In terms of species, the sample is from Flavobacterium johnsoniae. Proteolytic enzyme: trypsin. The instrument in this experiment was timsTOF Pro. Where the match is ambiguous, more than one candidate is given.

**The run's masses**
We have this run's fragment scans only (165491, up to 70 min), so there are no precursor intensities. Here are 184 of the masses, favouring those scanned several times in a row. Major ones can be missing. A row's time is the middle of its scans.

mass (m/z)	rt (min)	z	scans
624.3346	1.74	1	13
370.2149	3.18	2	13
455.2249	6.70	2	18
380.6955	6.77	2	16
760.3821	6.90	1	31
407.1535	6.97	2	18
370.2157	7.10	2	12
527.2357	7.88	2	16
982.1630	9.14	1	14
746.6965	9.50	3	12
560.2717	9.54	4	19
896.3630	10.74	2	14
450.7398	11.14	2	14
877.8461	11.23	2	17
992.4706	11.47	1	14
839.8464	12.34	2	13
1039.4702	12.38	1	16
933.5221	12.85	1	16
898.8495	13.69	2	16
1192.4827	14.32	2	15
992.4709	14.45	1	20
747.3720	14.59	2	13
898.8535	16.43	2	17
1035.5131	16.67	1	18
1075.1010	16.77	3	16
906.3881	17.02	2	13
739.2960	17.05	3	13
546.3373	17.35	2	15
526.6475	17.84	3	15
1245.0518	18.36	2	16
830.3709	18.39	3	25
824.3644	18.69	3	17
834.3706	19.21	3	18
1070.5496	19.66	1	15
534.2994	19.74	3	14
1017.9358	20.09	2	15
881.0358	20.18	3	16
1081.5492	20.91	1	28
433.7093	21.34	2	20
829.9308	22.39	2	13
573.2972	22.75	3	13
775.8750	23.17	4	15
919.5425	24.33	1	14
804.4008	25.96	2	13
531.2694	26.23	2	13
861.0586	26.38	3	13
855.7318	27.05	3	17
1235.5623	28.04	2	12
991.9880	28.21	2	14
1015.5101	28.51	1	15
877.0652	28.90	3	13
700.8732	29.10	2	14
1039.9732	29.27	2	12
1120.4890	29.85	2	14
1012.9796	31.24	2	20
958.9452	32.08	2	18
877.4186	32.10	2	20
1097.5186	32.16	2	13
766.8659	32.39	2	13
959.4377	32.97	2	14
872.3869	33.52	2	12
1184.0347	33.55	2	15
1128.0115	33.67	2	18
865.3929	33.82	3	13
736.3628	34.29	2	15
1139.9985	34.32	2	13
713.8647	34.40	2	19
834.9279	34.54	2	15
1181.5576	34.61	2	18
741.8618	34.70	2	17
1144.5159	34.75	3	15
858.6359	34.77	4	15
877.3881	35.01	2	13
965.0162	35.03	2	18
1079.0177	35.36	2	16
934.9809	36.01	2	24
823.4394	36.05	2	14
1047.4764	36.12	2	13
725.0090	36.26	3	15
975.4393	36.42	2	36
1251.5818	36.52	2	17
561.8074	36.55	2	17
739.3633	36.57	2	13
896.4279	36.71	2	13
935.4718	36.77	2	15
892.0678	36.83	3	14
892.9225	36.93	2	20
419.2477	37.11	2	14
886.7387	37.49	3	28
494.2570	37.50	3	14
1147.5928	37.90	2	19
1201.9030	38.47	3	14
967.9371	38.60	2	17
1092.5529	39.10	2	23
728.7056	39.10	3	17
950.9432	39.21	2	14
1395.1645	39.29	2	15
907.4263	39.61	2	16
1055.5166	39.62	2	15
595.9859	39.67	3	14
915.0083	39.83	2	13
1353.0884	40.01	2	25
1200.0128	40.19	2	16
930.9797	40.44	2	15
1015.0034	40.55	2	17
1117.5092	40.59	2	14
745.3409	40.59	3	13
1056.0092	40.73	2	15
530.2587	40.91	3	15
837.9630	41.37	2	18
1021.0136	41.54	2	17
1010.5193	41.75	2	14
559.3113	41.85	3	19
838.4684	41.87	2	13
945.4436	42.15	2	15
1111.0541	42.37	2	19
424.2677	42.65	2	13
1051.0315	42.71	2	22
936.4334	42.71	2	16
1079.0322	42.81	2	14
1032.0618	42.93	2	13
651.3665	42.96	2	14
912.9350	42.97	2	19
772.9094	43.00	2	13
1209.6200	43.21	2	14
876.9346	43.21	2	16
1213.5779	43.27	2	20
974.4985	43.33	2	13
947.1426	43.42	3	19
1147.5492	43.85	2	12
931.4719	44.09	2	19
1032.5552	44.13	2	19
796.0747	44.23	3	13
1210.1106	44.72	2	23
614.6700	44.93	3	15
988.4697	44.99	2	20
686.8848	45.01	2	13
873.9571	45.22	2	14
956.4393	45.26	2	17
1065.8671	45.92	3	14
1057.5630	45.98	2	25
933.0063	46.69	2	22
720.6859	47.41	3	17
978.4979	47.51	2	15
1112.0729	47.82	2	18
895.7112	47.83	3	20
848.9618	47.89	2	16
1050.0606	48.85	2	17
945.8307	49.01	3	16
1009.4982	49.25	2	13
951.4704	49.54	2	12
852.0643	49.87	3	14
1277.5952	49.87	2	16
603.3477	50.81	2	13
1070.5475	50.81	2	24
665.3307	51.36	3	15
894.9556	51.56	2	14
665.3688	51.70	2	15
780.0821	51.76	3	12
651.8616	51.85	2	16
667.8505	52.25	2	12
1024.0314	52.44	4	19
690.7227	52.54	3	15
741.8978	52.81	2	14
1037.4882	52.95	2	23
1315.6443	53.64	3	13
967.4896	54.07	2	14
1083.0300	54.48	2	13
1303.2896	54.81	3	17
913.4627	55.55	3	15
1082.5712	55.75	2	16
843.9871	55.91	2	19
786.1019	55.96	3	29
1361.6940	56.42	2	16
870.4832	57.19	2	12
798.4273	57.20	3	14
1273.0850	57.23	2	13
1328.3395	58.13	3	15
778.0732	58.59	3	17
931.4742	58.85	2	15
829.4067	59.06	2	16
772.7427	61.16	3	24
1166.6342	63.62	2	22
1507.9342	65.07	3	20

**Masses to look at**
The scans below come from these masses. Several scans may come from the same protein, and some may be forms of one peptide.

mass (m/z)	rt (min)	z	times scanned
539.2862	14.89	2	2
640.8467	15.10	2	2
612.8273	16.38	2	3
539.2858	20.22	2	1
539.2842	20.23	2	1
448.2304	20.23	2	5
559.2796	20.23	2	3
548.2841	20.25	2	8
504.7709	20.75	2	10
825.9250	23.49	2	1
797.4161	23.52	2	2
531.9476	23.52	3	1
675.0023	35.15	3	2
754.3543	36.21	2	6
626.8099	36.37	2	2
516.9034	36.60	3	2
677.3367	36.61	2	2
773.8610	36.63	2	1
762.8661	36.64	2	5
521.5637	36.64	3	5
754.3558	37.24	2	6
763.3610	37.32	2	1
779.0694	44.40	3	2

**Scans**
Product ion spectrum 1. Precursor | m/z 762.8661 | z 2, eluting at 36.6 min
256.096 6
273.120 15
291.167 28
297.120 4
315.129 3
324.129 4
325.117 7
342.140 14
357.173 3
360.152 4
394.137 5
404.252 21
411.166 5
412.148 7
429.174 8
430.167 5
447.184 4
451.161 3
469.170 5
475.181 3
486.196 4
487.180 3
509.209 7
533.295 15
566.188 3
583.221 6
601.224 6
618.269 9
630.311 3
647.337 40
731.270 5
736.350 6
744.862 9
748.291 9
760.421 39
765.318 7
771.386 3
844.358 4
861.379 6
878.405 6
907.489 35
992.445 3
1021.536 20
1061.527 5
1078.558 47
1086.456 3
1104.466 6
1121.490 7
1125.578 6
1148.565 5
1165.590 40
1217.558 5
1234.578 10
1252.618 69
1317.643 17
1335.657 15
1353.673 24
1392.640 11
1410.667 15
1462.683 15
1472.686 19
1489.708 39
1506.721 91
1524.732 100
Best match: NGTSSGNFLNELSGK (99%)
Labelled peaks: 291.17 -> y3 | 404.25 -> y4 | 533.30 -> y5 | 647.34 -> y6 | 760.42 -> y7 | 907.49 -> y8 | 1021.54 -> y9 | 1078.56 -> y10 | 1165.59 -> y11 | 1252.62 -> y12 | 1353.67 -> y13 | 273.12 -> b3 | 360.15 -> b4 | 447.18 -> b5 | 765.32 -> b8 | 878.41 -> b9 | 992.45 -> b10 | 1121.49 -> b11 | 1234.58 -> b12 | 630.31 -> y6-NH3 | 1061.53 -> y10-NH3 | 1148.57 -> y11-NH3 | 1335.66 -> y13-H2O | 256.10 -> b3-NH3 | 342.14 -> b4-H2O | 429.17 -> b5-H2O | 486.20 -> b6-H2O | 487.18 -> b6-NH3 | 601.22 -> b7-NH3 | 748.29 -> b8-NH3 | 861.38 -> b9-NH3 | 1104.47 -> b11-NH3 | 1217.56 -> b12-NH3 | 1524.73 -> precursor

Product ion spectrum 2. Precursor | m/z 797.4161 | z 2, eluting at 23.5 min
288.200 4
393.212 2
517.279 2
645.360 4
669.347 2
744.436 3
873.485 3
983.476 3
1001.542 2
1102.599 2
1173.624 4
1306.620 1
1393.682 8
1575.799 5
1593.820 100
Best match: SLGYATQEVKGGDLR (99%)
Labelled peaks: 288.20 -> y2 | 517.28 -> y5 | 645.36 -> y6 | 744.44 -> y7 | 873.49 -> y8 | 1001.54 -> y9 | 1102.60 -> y10 | 1173.62 -> y11 | 1393.68 -> y13 | 1306.62 -> b13 | 1593.82 -> precursor

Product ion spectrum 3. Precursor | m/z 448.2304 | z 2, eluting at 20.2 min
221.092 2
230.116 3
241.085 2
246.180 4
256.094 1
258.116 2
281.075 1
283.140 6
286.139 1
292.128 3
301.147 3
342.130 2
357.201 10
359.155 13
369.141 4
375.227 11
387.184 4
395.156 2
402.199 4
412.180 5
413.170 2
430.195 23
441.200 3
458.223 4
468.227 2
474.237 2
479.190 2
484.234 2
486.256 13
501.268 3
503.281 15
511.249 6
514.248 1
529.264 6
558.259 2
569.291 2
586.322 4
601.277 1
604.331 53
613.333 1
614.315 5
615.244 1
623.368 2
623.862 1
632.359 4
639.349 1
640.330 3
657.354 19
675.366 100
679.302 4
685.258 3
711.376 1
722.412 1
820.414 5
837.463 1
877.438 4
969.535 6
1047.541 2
Best match: GYATQEVK (99%)
Labelled peaks: 246.18 -> y2 | 375.23 -> y3 | 503.28 -> y4 | 604.33 -> y5 | 675.37 -> y6 | 221.09 -> b2 | 292.13 -> b3 | 486.26 -> y4-NH3 | 586.32 -> y5-H2O | 657.35 -> y6-H2O | 820.41 -> y7-H2O | 359.16 -> TQE internal | 430.20 -> ATQE internal | 458.22 -> TQEV internal

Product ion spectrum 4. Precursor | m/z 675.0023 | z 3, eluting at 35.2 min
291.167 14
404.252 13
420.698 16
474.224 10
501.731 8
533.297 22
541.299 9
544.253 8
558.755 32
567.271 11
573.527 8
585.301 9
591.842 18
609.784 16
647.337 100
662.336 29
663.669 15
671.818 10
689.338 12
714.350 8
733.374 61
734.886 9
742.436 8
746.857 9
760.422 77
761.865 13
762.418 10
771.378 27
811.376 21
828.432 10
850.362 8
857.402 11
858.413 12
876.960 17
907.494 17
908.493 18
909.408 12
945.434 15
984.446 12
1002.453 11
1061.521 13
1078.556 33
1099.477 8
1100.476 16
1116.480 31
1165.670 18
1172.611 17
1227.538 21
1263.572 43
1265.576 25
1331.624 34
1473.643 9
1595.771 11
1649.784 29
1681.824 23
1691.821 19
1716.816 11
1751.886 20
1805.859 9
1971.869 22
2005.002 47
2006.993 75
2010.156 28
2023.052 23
Against scan 1, the neutral mass is about 498.27 Da heavier. Shared peaks include that scan's y3, y4, y5, y6, y7, y8 and y10. Moved by the same mass: scan 1's b3 to 771.38 (b8 here), b4 to 858.41 (b9 here), b5 to 945.43 (b10 here), b8 to 1263.57 (b13 here).
Best match: GGDLRNGTSSGNFLNELSGK (99%)
Labelled peaks: 291.17 -> y3 | 404.25 -> y4 | 533.30 -> y5 | 647.34 -> y6 | 760.42 -> y7 | 907.49 -> y8 | 1078.56 -> y10 | 771.38 -> b8 | 858.41 -> b9 | 945.43 -> b10 | 1002.45 -> b11 | 501.73 -> b11^2 | 558.76 -> b12^2 | 1263.57 -> b13 | 1061.52 -> y10-NH3 | 420.70 -> b9-H2O^2 | 984.45 -> b11-H2O | 1099.48 -> b12-NH3 | 908.49 -> y8+i

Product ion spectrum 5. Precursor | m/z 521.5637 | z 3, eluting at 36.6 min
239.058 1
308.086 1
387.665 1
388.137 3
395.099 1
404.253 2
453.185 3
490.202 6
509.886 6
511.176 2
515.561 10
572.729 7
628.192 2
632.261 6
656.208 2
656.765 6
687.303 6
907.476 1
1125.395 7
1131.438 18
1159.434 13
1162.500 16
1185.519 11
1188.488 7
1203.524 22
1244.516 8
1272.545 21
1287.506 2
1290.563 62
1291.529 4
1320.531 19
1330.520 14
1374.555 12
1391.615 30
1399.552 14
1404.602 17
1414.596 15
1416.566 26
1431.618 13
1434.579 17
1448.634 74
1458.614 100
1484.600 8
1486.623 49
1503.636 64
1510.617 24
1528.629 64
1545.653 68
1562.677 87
Best match: none found

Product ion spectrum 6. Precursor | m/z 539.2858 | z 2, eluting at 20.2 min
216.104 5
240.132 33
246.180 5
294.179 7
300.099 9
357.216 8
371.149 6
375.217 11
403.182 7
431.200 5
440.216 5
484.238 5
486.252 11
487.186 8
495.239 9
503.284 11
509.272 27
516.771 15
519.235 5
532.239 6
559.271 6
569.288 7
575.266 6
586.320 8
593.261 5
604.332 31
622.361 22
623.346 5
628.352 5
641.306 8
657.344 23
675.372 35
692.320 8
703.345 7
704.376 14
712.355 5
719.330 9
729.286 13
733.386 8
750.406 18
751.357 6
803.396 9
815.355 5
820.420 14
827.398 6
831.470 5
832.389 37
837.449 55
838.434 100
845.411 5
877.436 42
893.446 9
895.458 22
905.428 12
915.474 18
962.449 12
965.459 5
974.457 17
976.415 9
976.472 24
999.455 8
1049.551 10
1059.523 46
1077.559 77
Against scan 3, this peptide measures about 182.11 Da heavier. The peaks in common include scan 3's y2, y4, y5 and y6.
Best match: S[-18.0106]LGYATQEVK (85%)
Labelled peaks: 246.18 -> y2 | 503.28 -> y4 | 604.33 -> y5 | 675.37 -> y6 | 838.43 -> y7 | 895.46 -> y8 | 240.13 -> b3 | 703.35 -> b7 | 832.39 -> b8 | 357.22 -> y3-H2O | 486.25 -> y4-NH3 | 586.32 -> y5-H2O | 820.42 -> y7-H2O | 877.44 -> y8-H2O | 815.36 -> b8-NH3 | 1077.56 -> precursor

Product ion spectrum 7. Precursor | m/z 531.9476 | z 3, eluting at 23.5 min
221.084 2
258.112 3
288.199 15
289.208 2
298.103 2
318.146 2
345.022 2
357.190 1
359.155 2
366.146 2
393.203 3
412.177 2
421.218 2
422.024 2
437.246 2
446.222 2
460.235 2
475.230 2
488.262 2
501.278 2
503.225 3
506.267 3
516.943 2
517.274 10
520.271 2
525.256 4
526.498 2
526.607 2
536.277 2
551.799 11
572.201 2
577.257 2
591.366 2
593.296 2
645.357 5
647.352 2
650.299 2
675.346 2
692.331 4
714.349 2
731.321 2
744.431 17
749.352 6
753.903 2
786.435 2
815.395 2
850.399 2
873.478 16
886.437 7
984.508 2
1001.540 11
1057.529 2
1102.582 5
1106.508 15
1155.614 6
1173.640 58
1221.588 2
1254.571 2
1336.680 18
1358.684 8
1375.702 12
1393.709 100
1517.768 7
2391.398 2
The same neutral mass as scan 2, at another charge and at about the same time. The peaks in common include that scan's y5, y6, y7, y8, y9, y10, y11 and y13.
Best match: SLGYATQEVKGGDLR (99%)
Labelled peaks: 288.20 -> y2 | 517.27 -> y5 | 645.36 -> y6 | 744.43 -> y7 | 873.48 -> y8 | 437.25 -> y8^2 | 1001.54 -> y9 | 501.28 -> y9^2 | 1102.58 -> y10 | 551.80 -> y10^2 | 1173.64 -> y11 | 1336.68 -> y12 | 1393.71 -> y13 | 753.90 -> y14^2 | 593.30 -> b6 | 850.40 -> b8 | 984.51 -> y9-NH3 | 1155.61 -> y11-H2O | 1375.70 -> y13-H2O | 359.16 -> TQE internal

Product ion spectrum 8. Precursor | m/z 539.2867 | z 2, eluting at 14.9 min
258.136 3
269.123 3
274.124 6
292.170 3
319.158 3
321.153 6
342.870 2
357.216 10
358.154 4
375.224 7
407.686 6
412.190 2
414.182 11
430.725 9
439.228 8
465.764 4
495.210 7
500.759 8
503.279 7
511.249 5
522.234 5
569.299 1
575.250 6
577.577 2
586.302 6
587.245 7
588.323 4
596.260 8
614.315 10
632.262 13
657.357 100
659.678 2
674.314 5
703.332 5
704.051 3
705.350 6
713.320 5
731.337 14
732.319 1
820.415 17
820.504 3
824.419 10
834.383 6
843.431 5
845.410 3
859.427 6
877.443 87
Best match: SLGYAT[-18.0106]QEVK (85%)
Labelled peaks: 375.22 -> y3 | 503.28 -> y4 | 657.36 -> y6 | 820.42 -> y7 | 877.44 -> y8 | 439.23 -> y8^2 | 703.33 -> b7 | 357.22 -> y3-H2O | 569.30 -> y5-NH3 | 859.43 -> y8-H2O

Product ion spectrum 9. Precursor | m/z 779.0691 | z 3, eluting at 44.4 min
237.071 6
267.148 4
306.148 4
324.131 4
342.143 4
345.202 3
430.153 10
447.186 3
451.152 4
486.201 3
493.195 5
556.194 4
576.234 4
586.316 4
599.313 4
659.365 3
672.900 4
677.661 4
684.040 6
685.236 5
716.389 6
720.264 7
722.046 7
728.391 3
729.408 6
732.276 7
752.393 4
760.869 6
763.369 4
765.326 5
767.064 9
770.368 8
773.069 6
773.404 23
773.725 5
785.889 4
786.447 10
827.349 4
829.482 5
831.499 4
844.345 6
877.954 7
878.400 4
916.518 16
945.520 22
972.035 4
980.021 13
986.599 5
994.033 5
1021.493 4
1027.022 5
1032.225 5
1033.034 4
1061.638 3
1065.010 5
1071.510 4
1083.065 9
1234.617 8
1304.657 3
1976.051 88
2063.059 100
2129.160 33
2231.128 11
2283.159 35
Against scan 1, the neutral mass is about 810.47 Da heavier. Shared peaks include that scan's b5, b8 and b9. Moved by the same mass: that scan's y11 to 1976.05 (y19 here), y12 to 2063.06 (y20 here).
Best match: NGTSSGNFLNELSGKVAGVNITR (90%)
Labelled peaks: 829.48 -> y8 | 729.41 -> y14^2 | 916.52 -> y17^2 | 1976.05 -> y19 | 2063.06 -> y20 | 722.05 -> y21^3 | 447.19 -> b5 | 765.33 -> b8 | 878.40 -> b9 | 980.02 -> y19-NH3^2 | 342.14 -> b4-H2O | 430.15 -> b5-NH3 | 486.20 -> b6-H2O | 773.07 -> precursor-H2O^3 | 773.40 -> precursor-NH3^3

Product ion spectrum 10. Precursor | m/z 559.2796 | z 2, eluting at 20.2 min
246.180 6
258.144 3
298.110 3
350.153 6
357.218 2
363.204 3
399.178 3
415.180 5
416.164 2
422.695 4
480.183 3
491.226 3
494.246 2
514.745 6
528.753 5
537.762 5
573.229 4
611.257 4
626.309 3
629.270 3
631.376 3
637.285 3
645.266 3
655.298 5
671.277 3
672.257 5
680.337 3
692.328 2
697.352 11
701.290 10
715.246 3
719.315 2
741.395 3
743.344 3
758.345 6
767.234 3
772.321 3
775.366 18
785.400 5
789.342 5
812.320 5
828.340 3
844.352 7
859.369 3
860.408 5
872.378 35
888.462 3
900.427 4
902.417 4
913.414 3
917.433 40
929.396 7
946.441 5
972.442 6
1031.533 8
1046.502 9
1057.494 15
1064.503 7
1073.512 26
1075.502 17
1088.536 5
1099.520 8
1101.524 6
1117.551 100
Against scan 8, the neutral mass is about 39.99 Da heavier. Moved by the same mass: scan 8's y6 to 697.35, y7 to 860.41, y8 to 917.43.
Best match: SLGYATQEVK, carrying a sodium ion in place of a proton (+21.982 Da) at an undetermined site (90%)
Labelled peaks: 246.18 -> y2 | 626.31 -> y5 | 697.35 -> y6 | 860.41 -> y7 | 917.43 -> y8 | 258.14 -> b3 | 872.38 -> b8 | 1117.55 -> precursor

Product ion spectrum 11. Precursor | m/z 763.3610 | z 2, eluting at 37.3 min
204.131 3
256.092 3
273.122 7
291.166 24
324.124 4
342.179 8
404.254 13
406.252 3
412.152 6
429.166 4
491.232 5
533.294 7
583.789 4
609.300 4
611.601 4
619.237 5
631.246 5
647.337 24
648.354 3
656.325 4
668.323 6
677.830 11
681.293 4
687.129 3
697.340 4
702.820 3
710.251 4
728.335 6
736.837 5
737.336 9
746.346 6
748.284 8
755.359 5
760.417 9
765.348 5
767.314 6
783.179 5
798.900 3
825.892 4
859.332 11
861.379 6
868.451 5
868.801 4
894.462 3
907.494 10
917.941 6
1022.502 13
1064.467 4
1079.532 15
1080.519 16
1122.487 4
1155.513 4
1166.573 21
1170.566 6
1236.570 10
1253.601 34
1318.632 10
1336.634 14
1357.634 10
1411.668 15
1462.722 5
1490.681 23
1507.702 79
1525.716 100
Against scan 1, the neutral mass is about 0.99 Da heavier. Recurring here: scan 1's b3, y3, y4, y5, y6, y7 and y8. Shifted by that mass: scan 1's b11 to 1122.49, y10 to 1079.53, y11 to 1166.57, y12 to 1253.60.
Best match: NGTSSGN[+0.9840]FLNELSGK (99%)
Labelled peaks: 204.13 -> y2 | 291.17 -> y3 | 404.25 -> y4 | 533.29 -> y5 | 647.34 -> y6 | 760.42 -> y7 | 907.49 -> y8 | 1022.50 -> y9 | 1079.53 -> y10 | 1166.57 -> y11 | 583.79 -> y11^2 | 1253.60 -> y12 | 677.83 -> y13^2 | 1411.67 -> y14 | 273.12 -> b3 | 619.24 -> b7 | 1122.49 -> b11 | 1236.57 -> y12-NH3 | 1336.63 -> y13-H2O | 697.34 -> y14-H2O^2 | 256.09 -> b3-NH3 | 429.17 -> b5-H2O | 748.28 -> b8-H2O | 861.38 -> b9-H2O | 1525.72 -> precursor

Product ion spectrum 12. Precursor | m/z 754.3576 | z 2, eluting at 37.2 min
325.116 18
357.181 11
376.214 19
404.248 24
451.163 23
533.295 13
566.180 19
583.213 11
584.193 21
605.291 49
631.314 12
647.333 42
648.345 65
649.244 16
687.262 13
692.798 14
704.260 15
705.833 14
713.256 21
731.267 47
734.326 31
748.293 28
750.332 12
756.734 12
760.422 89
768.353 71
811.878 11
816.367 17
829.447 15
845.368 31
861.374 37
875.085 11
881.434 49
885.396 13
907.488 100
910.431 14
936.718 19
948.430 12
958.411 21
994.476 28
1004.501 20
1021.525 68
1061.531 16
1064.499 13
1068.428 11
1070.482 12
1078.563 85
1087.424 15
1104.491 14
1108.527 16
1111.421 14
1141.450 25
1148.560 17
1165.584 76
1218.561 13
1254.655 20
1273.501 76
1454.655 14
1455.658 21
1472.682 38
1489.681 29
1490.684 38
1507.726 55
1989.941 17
Relative to scan 1, this peptide measures about 17.02 Da lighter. Shared peaks include that scan's y4, y5, y6, y7, y8, y9, y10 and y11. Moved by the same mass: that scan's b8 to 748.29, b9 to 861.37.
Best match: N[-17.0265]GTSSGNFLNELSGK (70%)
Labelled peaks: 404.25 -> y4 | 533.30 -> y5 | 647.33 -> y6 | 760.42 -> y7 | 907.49 -> y8 | 1021.53 -> y9 | 1078.56 -> y10 | 1165.58 -> y11 | 705.83 -> y14^2 | 748.29 -> b8 | 861.37 -> b9 | 1004.50 -> y9-NH3 | 1061.53 -> y10-NH3 | 1148.56 -> y11-NH3 | 325.12 -> b4-H2O | 583.21 -> b7-H2O | 584.19 -> b7-NH3 | 731.27 -> b8-NH3 | 1087.42 -> b11-NH3

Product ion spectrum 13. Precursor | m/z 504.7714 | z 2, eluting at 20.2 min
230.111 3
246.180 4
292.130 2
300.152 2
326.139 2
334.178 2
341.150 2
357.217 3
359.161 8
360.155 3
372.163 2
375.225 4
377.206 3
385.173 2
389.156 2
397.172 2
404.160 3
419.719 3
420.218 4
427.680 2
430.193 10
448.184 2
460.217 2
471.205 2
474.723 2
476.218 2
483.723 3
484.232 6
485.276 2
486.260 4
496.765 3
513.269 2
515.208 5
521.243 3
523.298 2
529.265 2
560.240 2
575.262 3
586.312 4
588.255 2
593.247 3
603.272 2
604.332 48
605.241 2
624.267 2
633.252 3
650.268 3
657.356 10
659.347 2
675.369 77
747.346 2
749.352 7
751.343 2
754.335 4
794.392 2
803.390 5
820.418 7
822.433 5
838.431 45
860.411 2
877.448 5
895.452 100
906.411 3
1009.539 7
Compared with scan 3, this peptide measures about 113.08 Da heavier. The peaks in common include scan 3's y2, y3, y5 and y6. Moved by the same mass: scan 3's b2 to 334.18 (b3 here).
Best match: LGYATQEVK (99%)
Labelled peaks: 246.18 -> y2 | 375.23 -> y3 | 604.33 -> y5 | 675.37 -> y6 | 838.43 -> y7 | 419.72 -> y7^2 | 895.45 -> y8 | 334.18 -> b3 | 357.22 -> y3-H2O | 485.28 -> y4-H2O | 486.26 -> y4-NH3 | 657.36 -> y6-H2O | 820.42 -> y7-H2O | 877.45 -> y8-H2O | 292.13 -> GYA internal | 430.19 -> ATQE internal

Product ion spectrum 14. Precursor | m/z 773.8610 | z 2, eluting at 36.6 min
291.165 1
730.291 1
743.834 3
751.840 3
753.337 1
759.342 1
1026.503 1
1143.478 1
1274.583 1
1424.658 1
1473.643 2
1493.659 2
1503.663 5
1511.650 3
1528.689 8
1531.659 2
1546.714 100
Best match: NGTSSGNFLNELSGK and a sodium ion in place of a proton (+21.982 Da), position not fixed by the fragments (40%)
Labelled peaks: 291.17 -> y3 | 1274.58 -> y12 | 1143.48 -> b11 | 1026.50 -> y9-NH3 | 1546.71 -> precursor

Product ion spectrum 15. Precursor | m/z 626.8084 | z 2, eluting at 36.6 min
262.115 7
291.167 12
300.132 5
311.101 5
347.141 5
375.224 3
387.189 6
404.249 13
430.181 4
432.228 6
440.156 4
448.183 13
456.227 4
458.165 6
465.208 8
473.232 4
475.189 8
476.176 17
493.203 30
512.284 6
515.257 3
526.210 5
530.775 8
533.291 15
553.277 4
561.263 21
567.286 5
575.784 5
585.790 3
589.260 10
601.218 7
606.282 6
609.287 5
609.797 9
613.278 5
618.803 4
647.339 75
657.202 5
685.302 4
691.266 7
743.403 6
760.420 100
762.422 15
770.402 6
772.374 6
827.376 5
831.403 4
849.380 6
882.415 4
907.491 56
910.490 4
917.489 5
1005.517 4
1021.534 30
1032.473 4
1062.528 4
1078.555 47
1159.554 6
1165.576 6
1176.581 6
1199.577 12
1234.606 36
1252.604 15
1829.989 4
Compared with scan 1, the neutral mass is about 272.12 Da lighter. The peaks in common include scan 1's y4, y5, y6, y7, y8, y9, y10 and y11. Shifted by that mass: that scan's b8 to 493.20 (b5 here), b9 to 606.28 (b6 here), b11 to 849.38 (b8 here).
Best match: SSGNFLNELSGK (99%)
Labelled peaks: 291.17 -> y3 | 404.25 -> y4 | 533.29 -> y5 | 647.34 -> y6 | 760.42 -> y7 | 907.49 -> y8 | 1021.53 -> y9 | 1078.56 -> y10 | 1165.58 -> y11 | 493.20 -> b5 | 606.28 -> b6 | 849.38 -> b8 | 743.40 -> y7-NH3 | 530.78 -> y10-H2O^2 | 475.19 -> b5-H2O | 476.18 -> b5-NH3 | 589.26 -> b6-NH3 | 1032.47 -> b10-NH3 | 465.21 -> a5 | 387.19 -> ELSG internal | 432.23 -> GNFL internal

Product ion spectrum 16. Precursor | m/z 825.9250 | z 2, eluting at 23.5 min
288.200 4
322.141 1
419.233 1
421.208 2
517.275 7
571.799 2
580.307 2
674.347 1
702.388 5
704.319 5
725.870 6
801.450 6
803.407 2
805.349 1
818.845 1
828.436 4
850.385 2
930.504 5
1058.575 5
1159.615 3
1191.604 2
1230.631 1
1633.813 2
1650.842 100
Relative to scan 7, this peptide measures about 57.01 Da heavier. The peaks in common include that scan's b8, y2 and y5. Shifted by that mass: scan 7's y6 to 702.39, y7 to 801.45, y8 to 930.50, y9 to 1058.58, y10 to 1159.62.
Best match: SLGYATQEVK[+57.0215]GGDLR (75%)
Labelled peaks: 288.20 -> y2 | 517.28 -> y5 | 702.39 -> y6 | 801.45 -> y7 | 930.50 -> y8 | 1058.58 -> y9 | 1159.62 -> y10 | 580.31 -> y10^2 | 1230.63 -> y11 | 725.87 -> y13^2 | 421.21 -> b4 | 850.39 -> b8 | 1191.60 -> b11 | 571.80 -> y10-NH3^2 | 704.32 -> b7-NH3 | 1650.84 -> precursor

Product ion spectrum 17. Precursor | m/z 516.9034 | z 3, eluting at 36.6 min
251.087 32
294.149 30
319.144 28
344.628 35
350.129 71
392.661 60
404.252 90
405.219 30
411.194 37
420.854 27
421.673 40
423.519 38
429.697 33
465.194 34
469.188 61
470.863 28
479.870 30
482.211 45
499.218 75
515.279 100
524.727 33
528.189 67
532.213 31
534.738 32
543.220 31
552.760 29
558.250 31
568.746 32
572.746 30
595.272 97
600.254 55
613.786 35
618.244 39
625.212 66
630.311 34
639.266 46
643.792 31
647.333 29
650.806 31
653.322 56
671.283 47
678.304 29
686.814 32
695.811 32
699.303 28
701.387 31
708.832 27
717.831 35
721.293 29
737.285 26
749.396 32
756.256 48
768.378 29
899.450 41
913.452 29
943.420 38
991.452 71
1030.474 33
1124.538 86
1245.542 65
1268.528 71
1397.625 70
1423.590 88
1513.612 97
Best match: NGTSSGNFLNELSGK, carrying an aluminium ion in place of three protons (+23.958 Da) at an undetermined site (40%)
Labelled peaks: 404.25 -> y4 | 671.28 -> y6 | 595.27 -> y11^2 | 717.83 -> y14^2 | 618.24 -> b7 | 913.45 -> y8-H2O | 708.83 -> y14-H2O^2

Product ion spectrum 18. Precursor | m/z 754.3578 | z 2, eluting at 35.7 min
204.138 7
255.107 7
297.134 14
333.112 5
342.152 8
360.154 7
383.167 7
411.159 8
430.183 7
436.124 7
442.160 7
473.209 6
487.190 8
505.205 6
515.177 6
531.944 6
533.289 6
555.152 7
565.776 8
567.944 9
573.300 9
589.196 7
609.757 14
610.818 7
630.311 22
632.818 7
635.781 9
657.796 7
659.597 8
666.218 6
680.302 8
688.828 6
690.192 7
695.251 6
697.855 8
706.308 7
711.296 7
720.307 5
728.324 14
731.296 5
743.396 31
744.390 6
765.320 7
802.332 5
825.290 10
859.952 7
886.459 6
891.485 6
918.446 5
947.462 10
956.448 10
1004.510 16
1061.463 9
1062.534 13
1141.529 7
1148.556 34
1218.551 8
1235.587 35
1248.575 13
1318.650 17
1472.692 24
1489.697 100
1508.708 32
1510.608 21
Against scan 1, the neutral mass is about 17.02 Da lighter. The peaks in common include that scan's b4, b8 and y5. Shifted by that mass: that scan's y6 to 630.31, y7 to 743.40, y9 to 1004.51, y11 to 1148.56, y12 to 1235.59.
Best match: NGTSSGNFLN[-17.0265]ELSGK (75%)
Labelled peaks: 204.14 -> y2 | 533.29 -> y5 | 630.31 -> y6 | 743.40 -> y7 | 1004.51 -> y9 | 1148.56 -> y11 | 1235.59 -> y12 | 360.15 -> b4 | 765.32 -> b8 | 565.78 -> y11-H2O^2 | 1218.55 -> y12-NH3 | 1318.65 -> y13-H2O | 688.83 -> y14-NH3^2 | 255.11 -> b3-H2O

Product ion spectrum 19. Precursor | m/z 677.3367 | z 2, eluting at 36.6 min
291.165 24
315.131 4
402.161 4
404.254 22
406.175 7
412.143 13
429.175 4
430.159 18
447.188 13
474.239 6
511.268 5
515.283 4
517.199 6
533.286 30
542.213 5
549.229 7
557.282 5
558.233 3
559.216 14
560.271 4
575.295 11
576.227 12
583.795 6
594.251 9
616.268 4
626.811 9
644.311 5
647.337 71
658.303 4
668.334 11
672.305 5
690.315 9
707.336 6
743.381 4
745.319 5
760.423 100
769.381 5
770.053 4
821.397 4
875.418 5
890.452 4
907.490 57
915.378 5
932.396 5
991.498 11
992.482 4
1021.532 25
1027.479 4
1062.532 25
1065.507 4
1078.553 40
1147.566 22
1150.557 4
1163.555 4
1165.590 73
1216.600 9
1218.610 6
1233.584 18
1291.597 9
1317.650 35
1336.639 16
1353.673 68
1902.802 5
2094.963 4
Against scan 15, this peptide measures about 101.06 Da heavier. Shared peaks include scan 15's y4, y5, y6, y7, y8, y9, y10 and y11. Moved by the same mass: that scan's b5 to 594.25 (b6 here), b6 to 707.34 (b7 here).
Best match: TSSGNFLNELSGK (99%)
Labelled peaks: 291.17 -> y3 | 404.25 -> y4 | 533.29 -> y5 | 647.34 -> y6 | 760.42 -> y7 | 907.49 -> y8 | 1021.53 -> y9 | 511.27 -> y9^2 | 1078.55 -> y10 | 1165.59 -> y11 | 626.81 -> y12^2 | 447.19 -> b5 | 594.25 -> b6 | 707.34 -> b7 | 1150.56 -> b11 | 515.28 -> y5-H2O | 743.38 -> y7-NH3 | 890.45 -> y8-NH3 | 1147.57 -> y11-H2O | 315.13 -> b4-H2O | 429.18 -> b5-H2O | 430.16 -> b5-NH3 | 690.32 -> b7-NH3 | 932.40 -> b9-H2O | 668.33 -> precursor-H2O^2 | 1353.67 -> precursor | 406.18 -> SGNF internal

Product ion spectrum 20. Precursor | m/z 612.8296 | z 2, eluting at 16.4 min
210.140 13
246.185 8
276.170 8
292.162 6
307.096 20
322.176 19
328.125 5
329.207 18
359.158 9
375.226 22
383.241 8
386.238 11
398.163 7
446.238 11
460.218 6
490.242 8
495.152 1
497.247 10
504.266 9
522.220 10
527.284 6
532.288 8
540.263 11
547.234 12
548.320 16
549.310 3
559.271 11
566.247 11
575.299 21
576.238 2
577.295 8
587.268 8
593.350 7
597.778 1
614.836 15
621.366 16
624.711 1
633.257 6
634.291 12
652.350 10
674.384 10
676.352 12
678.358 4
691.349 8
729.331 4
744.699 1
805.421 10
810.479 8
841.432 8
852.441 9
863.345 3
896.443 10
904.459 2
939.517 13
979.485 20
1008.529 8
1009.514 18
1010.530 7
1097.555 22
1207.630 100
Best match: KSLGYATQ[+0.9840]EVK (98%)
Labelled peaks: 246.19 -> y2 | 375.23 -> y3 | 504.27 -> y4 | 676.35 -> y6 | 896.44 -> y8 | 1009.51 -> y9 | 386.24 -> b4 | 549.31 -> b5 | 979.49 -> b9 | 490.24 -> b9^2 | 540.26 -> y10-NH3^2

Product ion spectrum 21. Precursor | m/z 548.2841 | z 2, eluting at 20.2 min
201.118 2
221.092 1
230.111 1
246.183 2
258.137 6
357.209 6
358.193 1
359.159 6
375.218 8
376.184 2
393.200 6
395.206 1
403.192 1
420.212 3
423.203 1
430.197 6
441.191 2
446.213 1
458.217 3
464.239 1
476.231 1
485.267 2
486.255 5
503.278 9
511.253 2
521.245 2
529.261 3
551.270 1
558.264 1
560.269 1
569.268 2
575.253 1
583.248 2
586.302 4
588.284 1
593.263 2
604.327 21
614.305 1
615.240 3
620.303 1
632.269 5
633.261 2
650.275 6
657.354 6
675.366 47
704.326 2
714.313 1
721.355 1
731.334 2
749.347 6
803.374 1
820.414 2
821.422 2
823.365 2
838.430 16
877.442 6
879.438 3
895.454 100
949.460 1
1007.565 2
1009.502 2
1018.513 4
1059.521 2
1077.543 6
Compared with scan 8, the neutral mass is about 17.99 Da heavier. The peaks in common include that scan's y3 and y4. Shifted by that mass: scan 8's y6 to 675.37, y8 to 895.45.
Best match: SLGYATQEVK (99%)
Labelled peaks: 246.18 -> y2 | 375.22 -> y3 | 503.28 -> y4 | 604.33 -> y5 | 675.37 -> y6 | 838.43 -> y7 | 895.45 -> y8 | 721.36 -> b7 | 949.46 -> b9 | 357.21 -> y3-H2O | 358.19 -> y3-NH3 | 485.27 -> y4-H2O | 486.26 -> y4-NH3 | 657.35 -> y6-H2O | 820.41 -> y7-H2O | 877.44 -> y8-H2O | 403.19 -> b4-H2O | 704.33 -> b7-NH3 | 221.09 -> GY internal | 230.11 -> TQ internal | 821.42 -> y7-H2O+i

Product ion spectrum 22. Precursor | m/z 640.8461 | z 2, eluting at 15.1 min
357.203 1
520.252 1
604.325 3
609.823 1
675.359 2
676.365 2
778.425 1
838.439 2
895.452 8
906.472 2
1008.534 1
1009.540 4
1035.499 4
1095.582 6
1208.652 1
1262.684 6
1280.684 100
Against scan 21, this peptide measures about 185.12 Da heavier. The peaks in common include that scan's y5, y6, y7 and y8. Shifted by that mass: that scan's b7 to 906.47 (b8 here).
Best match: K[+57.0215]SLGYATQEVK (75%) / [+57.0215]-KSLGYATQEVK (15%)
Labelled peaks for the first candidate: 604.33 -> y5 | 675.36 -> y6 | 838.44 -> y7 | 895.45 -> y8 | 1008.53 -> y9 | 1095.58 -> y10 | 906.47 -> b8 | 1035.50 -> b9 | 1280.68 -> precursor

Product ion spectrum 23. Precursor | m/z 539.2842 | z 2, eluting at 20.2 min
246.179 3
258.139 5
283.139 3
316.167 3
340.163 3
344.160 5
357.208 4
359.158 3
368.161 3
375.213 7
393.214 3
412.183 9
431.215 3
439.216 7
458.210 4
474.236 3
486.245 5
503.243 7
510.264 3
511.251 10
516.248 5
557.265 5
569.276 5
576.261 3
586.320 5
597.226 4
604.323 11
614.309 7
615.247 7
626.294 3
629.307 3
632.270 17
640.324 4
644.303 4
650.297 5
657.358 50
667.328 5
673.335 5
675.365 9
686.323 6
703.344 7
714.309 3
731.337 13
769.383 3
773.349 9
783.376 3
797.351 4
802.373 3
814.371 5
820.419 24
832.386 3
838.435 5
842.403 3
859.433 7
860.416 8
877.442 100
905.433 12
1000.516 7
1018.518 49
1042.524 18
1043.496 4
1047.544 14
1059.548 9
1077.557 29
Best match: no peptide assigned

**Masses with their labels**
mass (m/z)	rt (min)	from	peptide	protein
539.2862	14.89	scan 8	SLGYAT[-18.0106]QEVK	SusC-like TonB-dependent receptor (A5FMY7)
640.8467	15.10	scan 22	K[+57.0215]SLGYATQEVK (site uncertain)	SusC-like TonB-dependent receptor (A5FMY7)
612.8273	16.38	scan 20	KSLGYATQ[+0.9840]EVK	SusC-like TonB-dependent receptor (A5FMY7)
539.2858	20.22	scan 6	S[-18.0106]LGYATQEVK	SusC-like TonB-dependent receptor (A5FMY7)
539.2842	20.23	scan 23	no label	-
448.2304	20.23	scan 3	GYATQEVK	SusC-like TonB-dependent receptor (A5FMY7)
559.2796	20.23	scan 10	SLGYATQEVK + a sodium ion in place of a proton (+21.982 Da) (site open)	SusC-like TonB-dependent receptor (A5FMY7)
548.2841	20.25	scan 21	SLGYATQEVK	SusC-like TonB-dependent receptor (A5FMY7)
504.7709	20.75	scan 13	LGYATQEVK	SusC-like TonB-dependent receptor (A5FMY7)
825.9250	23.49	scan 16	SLGYATQEVK[+57.0215]GGDLR (uncertain)	SusC-like TonB-dependent receptor (A5FMY7), if the peptide is right
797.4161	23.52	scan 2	SLGYATQEVKGGDLR	SusC-like TonB-dependent receptor (A5FMY7)
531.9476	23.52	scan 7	SLGYATQEVKGGDLR	SusC-like TonB-dependent receptor (A5FMY7)
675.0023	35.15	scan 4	GGDLRNGTSSGNFLNELSGK	SusC-like TonB-dependent receptor (A5FMY7)
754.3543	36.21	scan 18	NGTSSGNFLN[-17.0265]ELSGK (uncertain)	SusC-like TonB-dependent receptor (A5FMY7), if the peptide is right
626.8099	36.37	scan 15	SSGNFLNELSGK	SusC-like TonB-dependent receptor (A5FMY7)
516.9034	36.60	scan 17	NGTSSGNFLNELSGK, carrying an aluminium ion in place of three protons (+23.958 Da) at an undetermined site (only a guess)	SusC-like TonB-dependent receptor (A5FMY7), if the peptide is right
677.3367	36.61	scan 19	TSSGNFLNELSGK	SusC-like TonB-dependent receptor (A5FMY7)
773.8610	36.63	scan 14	NGTSSGNFLNELSGK with a sodium ion in place of a proton (+21.982 Da) (unlocalised) (only a guess)	SusC-like TonB-dependent receptor (A5FMY7), if the peptide is right
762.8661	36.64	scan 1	NGTSSGNFLNELSGK	SusC-like TonB-dependent receptor (A5FMY7)
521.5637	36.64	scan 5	no label	-
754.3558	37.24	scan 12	N[-17.0265]GTSSGNFLNELSGK (uncertain)	SusC-like TonB-dependent receptor (A5FMY7), if the peptide is right
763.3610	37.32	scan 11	NGTSSGN[+0.9840]FLNELSGK	SusC-like TonB-dependent receptor (A5FMY7)
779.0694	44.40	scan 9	NGTSSGNFLNELSGKVAGVNITR	SusC-like TonB-dependent receptor (A5FMY7)

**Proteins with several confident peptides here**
- Scans 1, 2, 3, 4, 6, 7, 8, 9, 10, 11, 13, 15, 19, 20, 21 and 22: 10 peptides of SusC-like TonB-dependent receptor (Fjoh_0403, A5FMY7). These scans cover residues 117-155 of its 1083 residues. Scans 12, 14, 16, 17 and 18 may belong here too.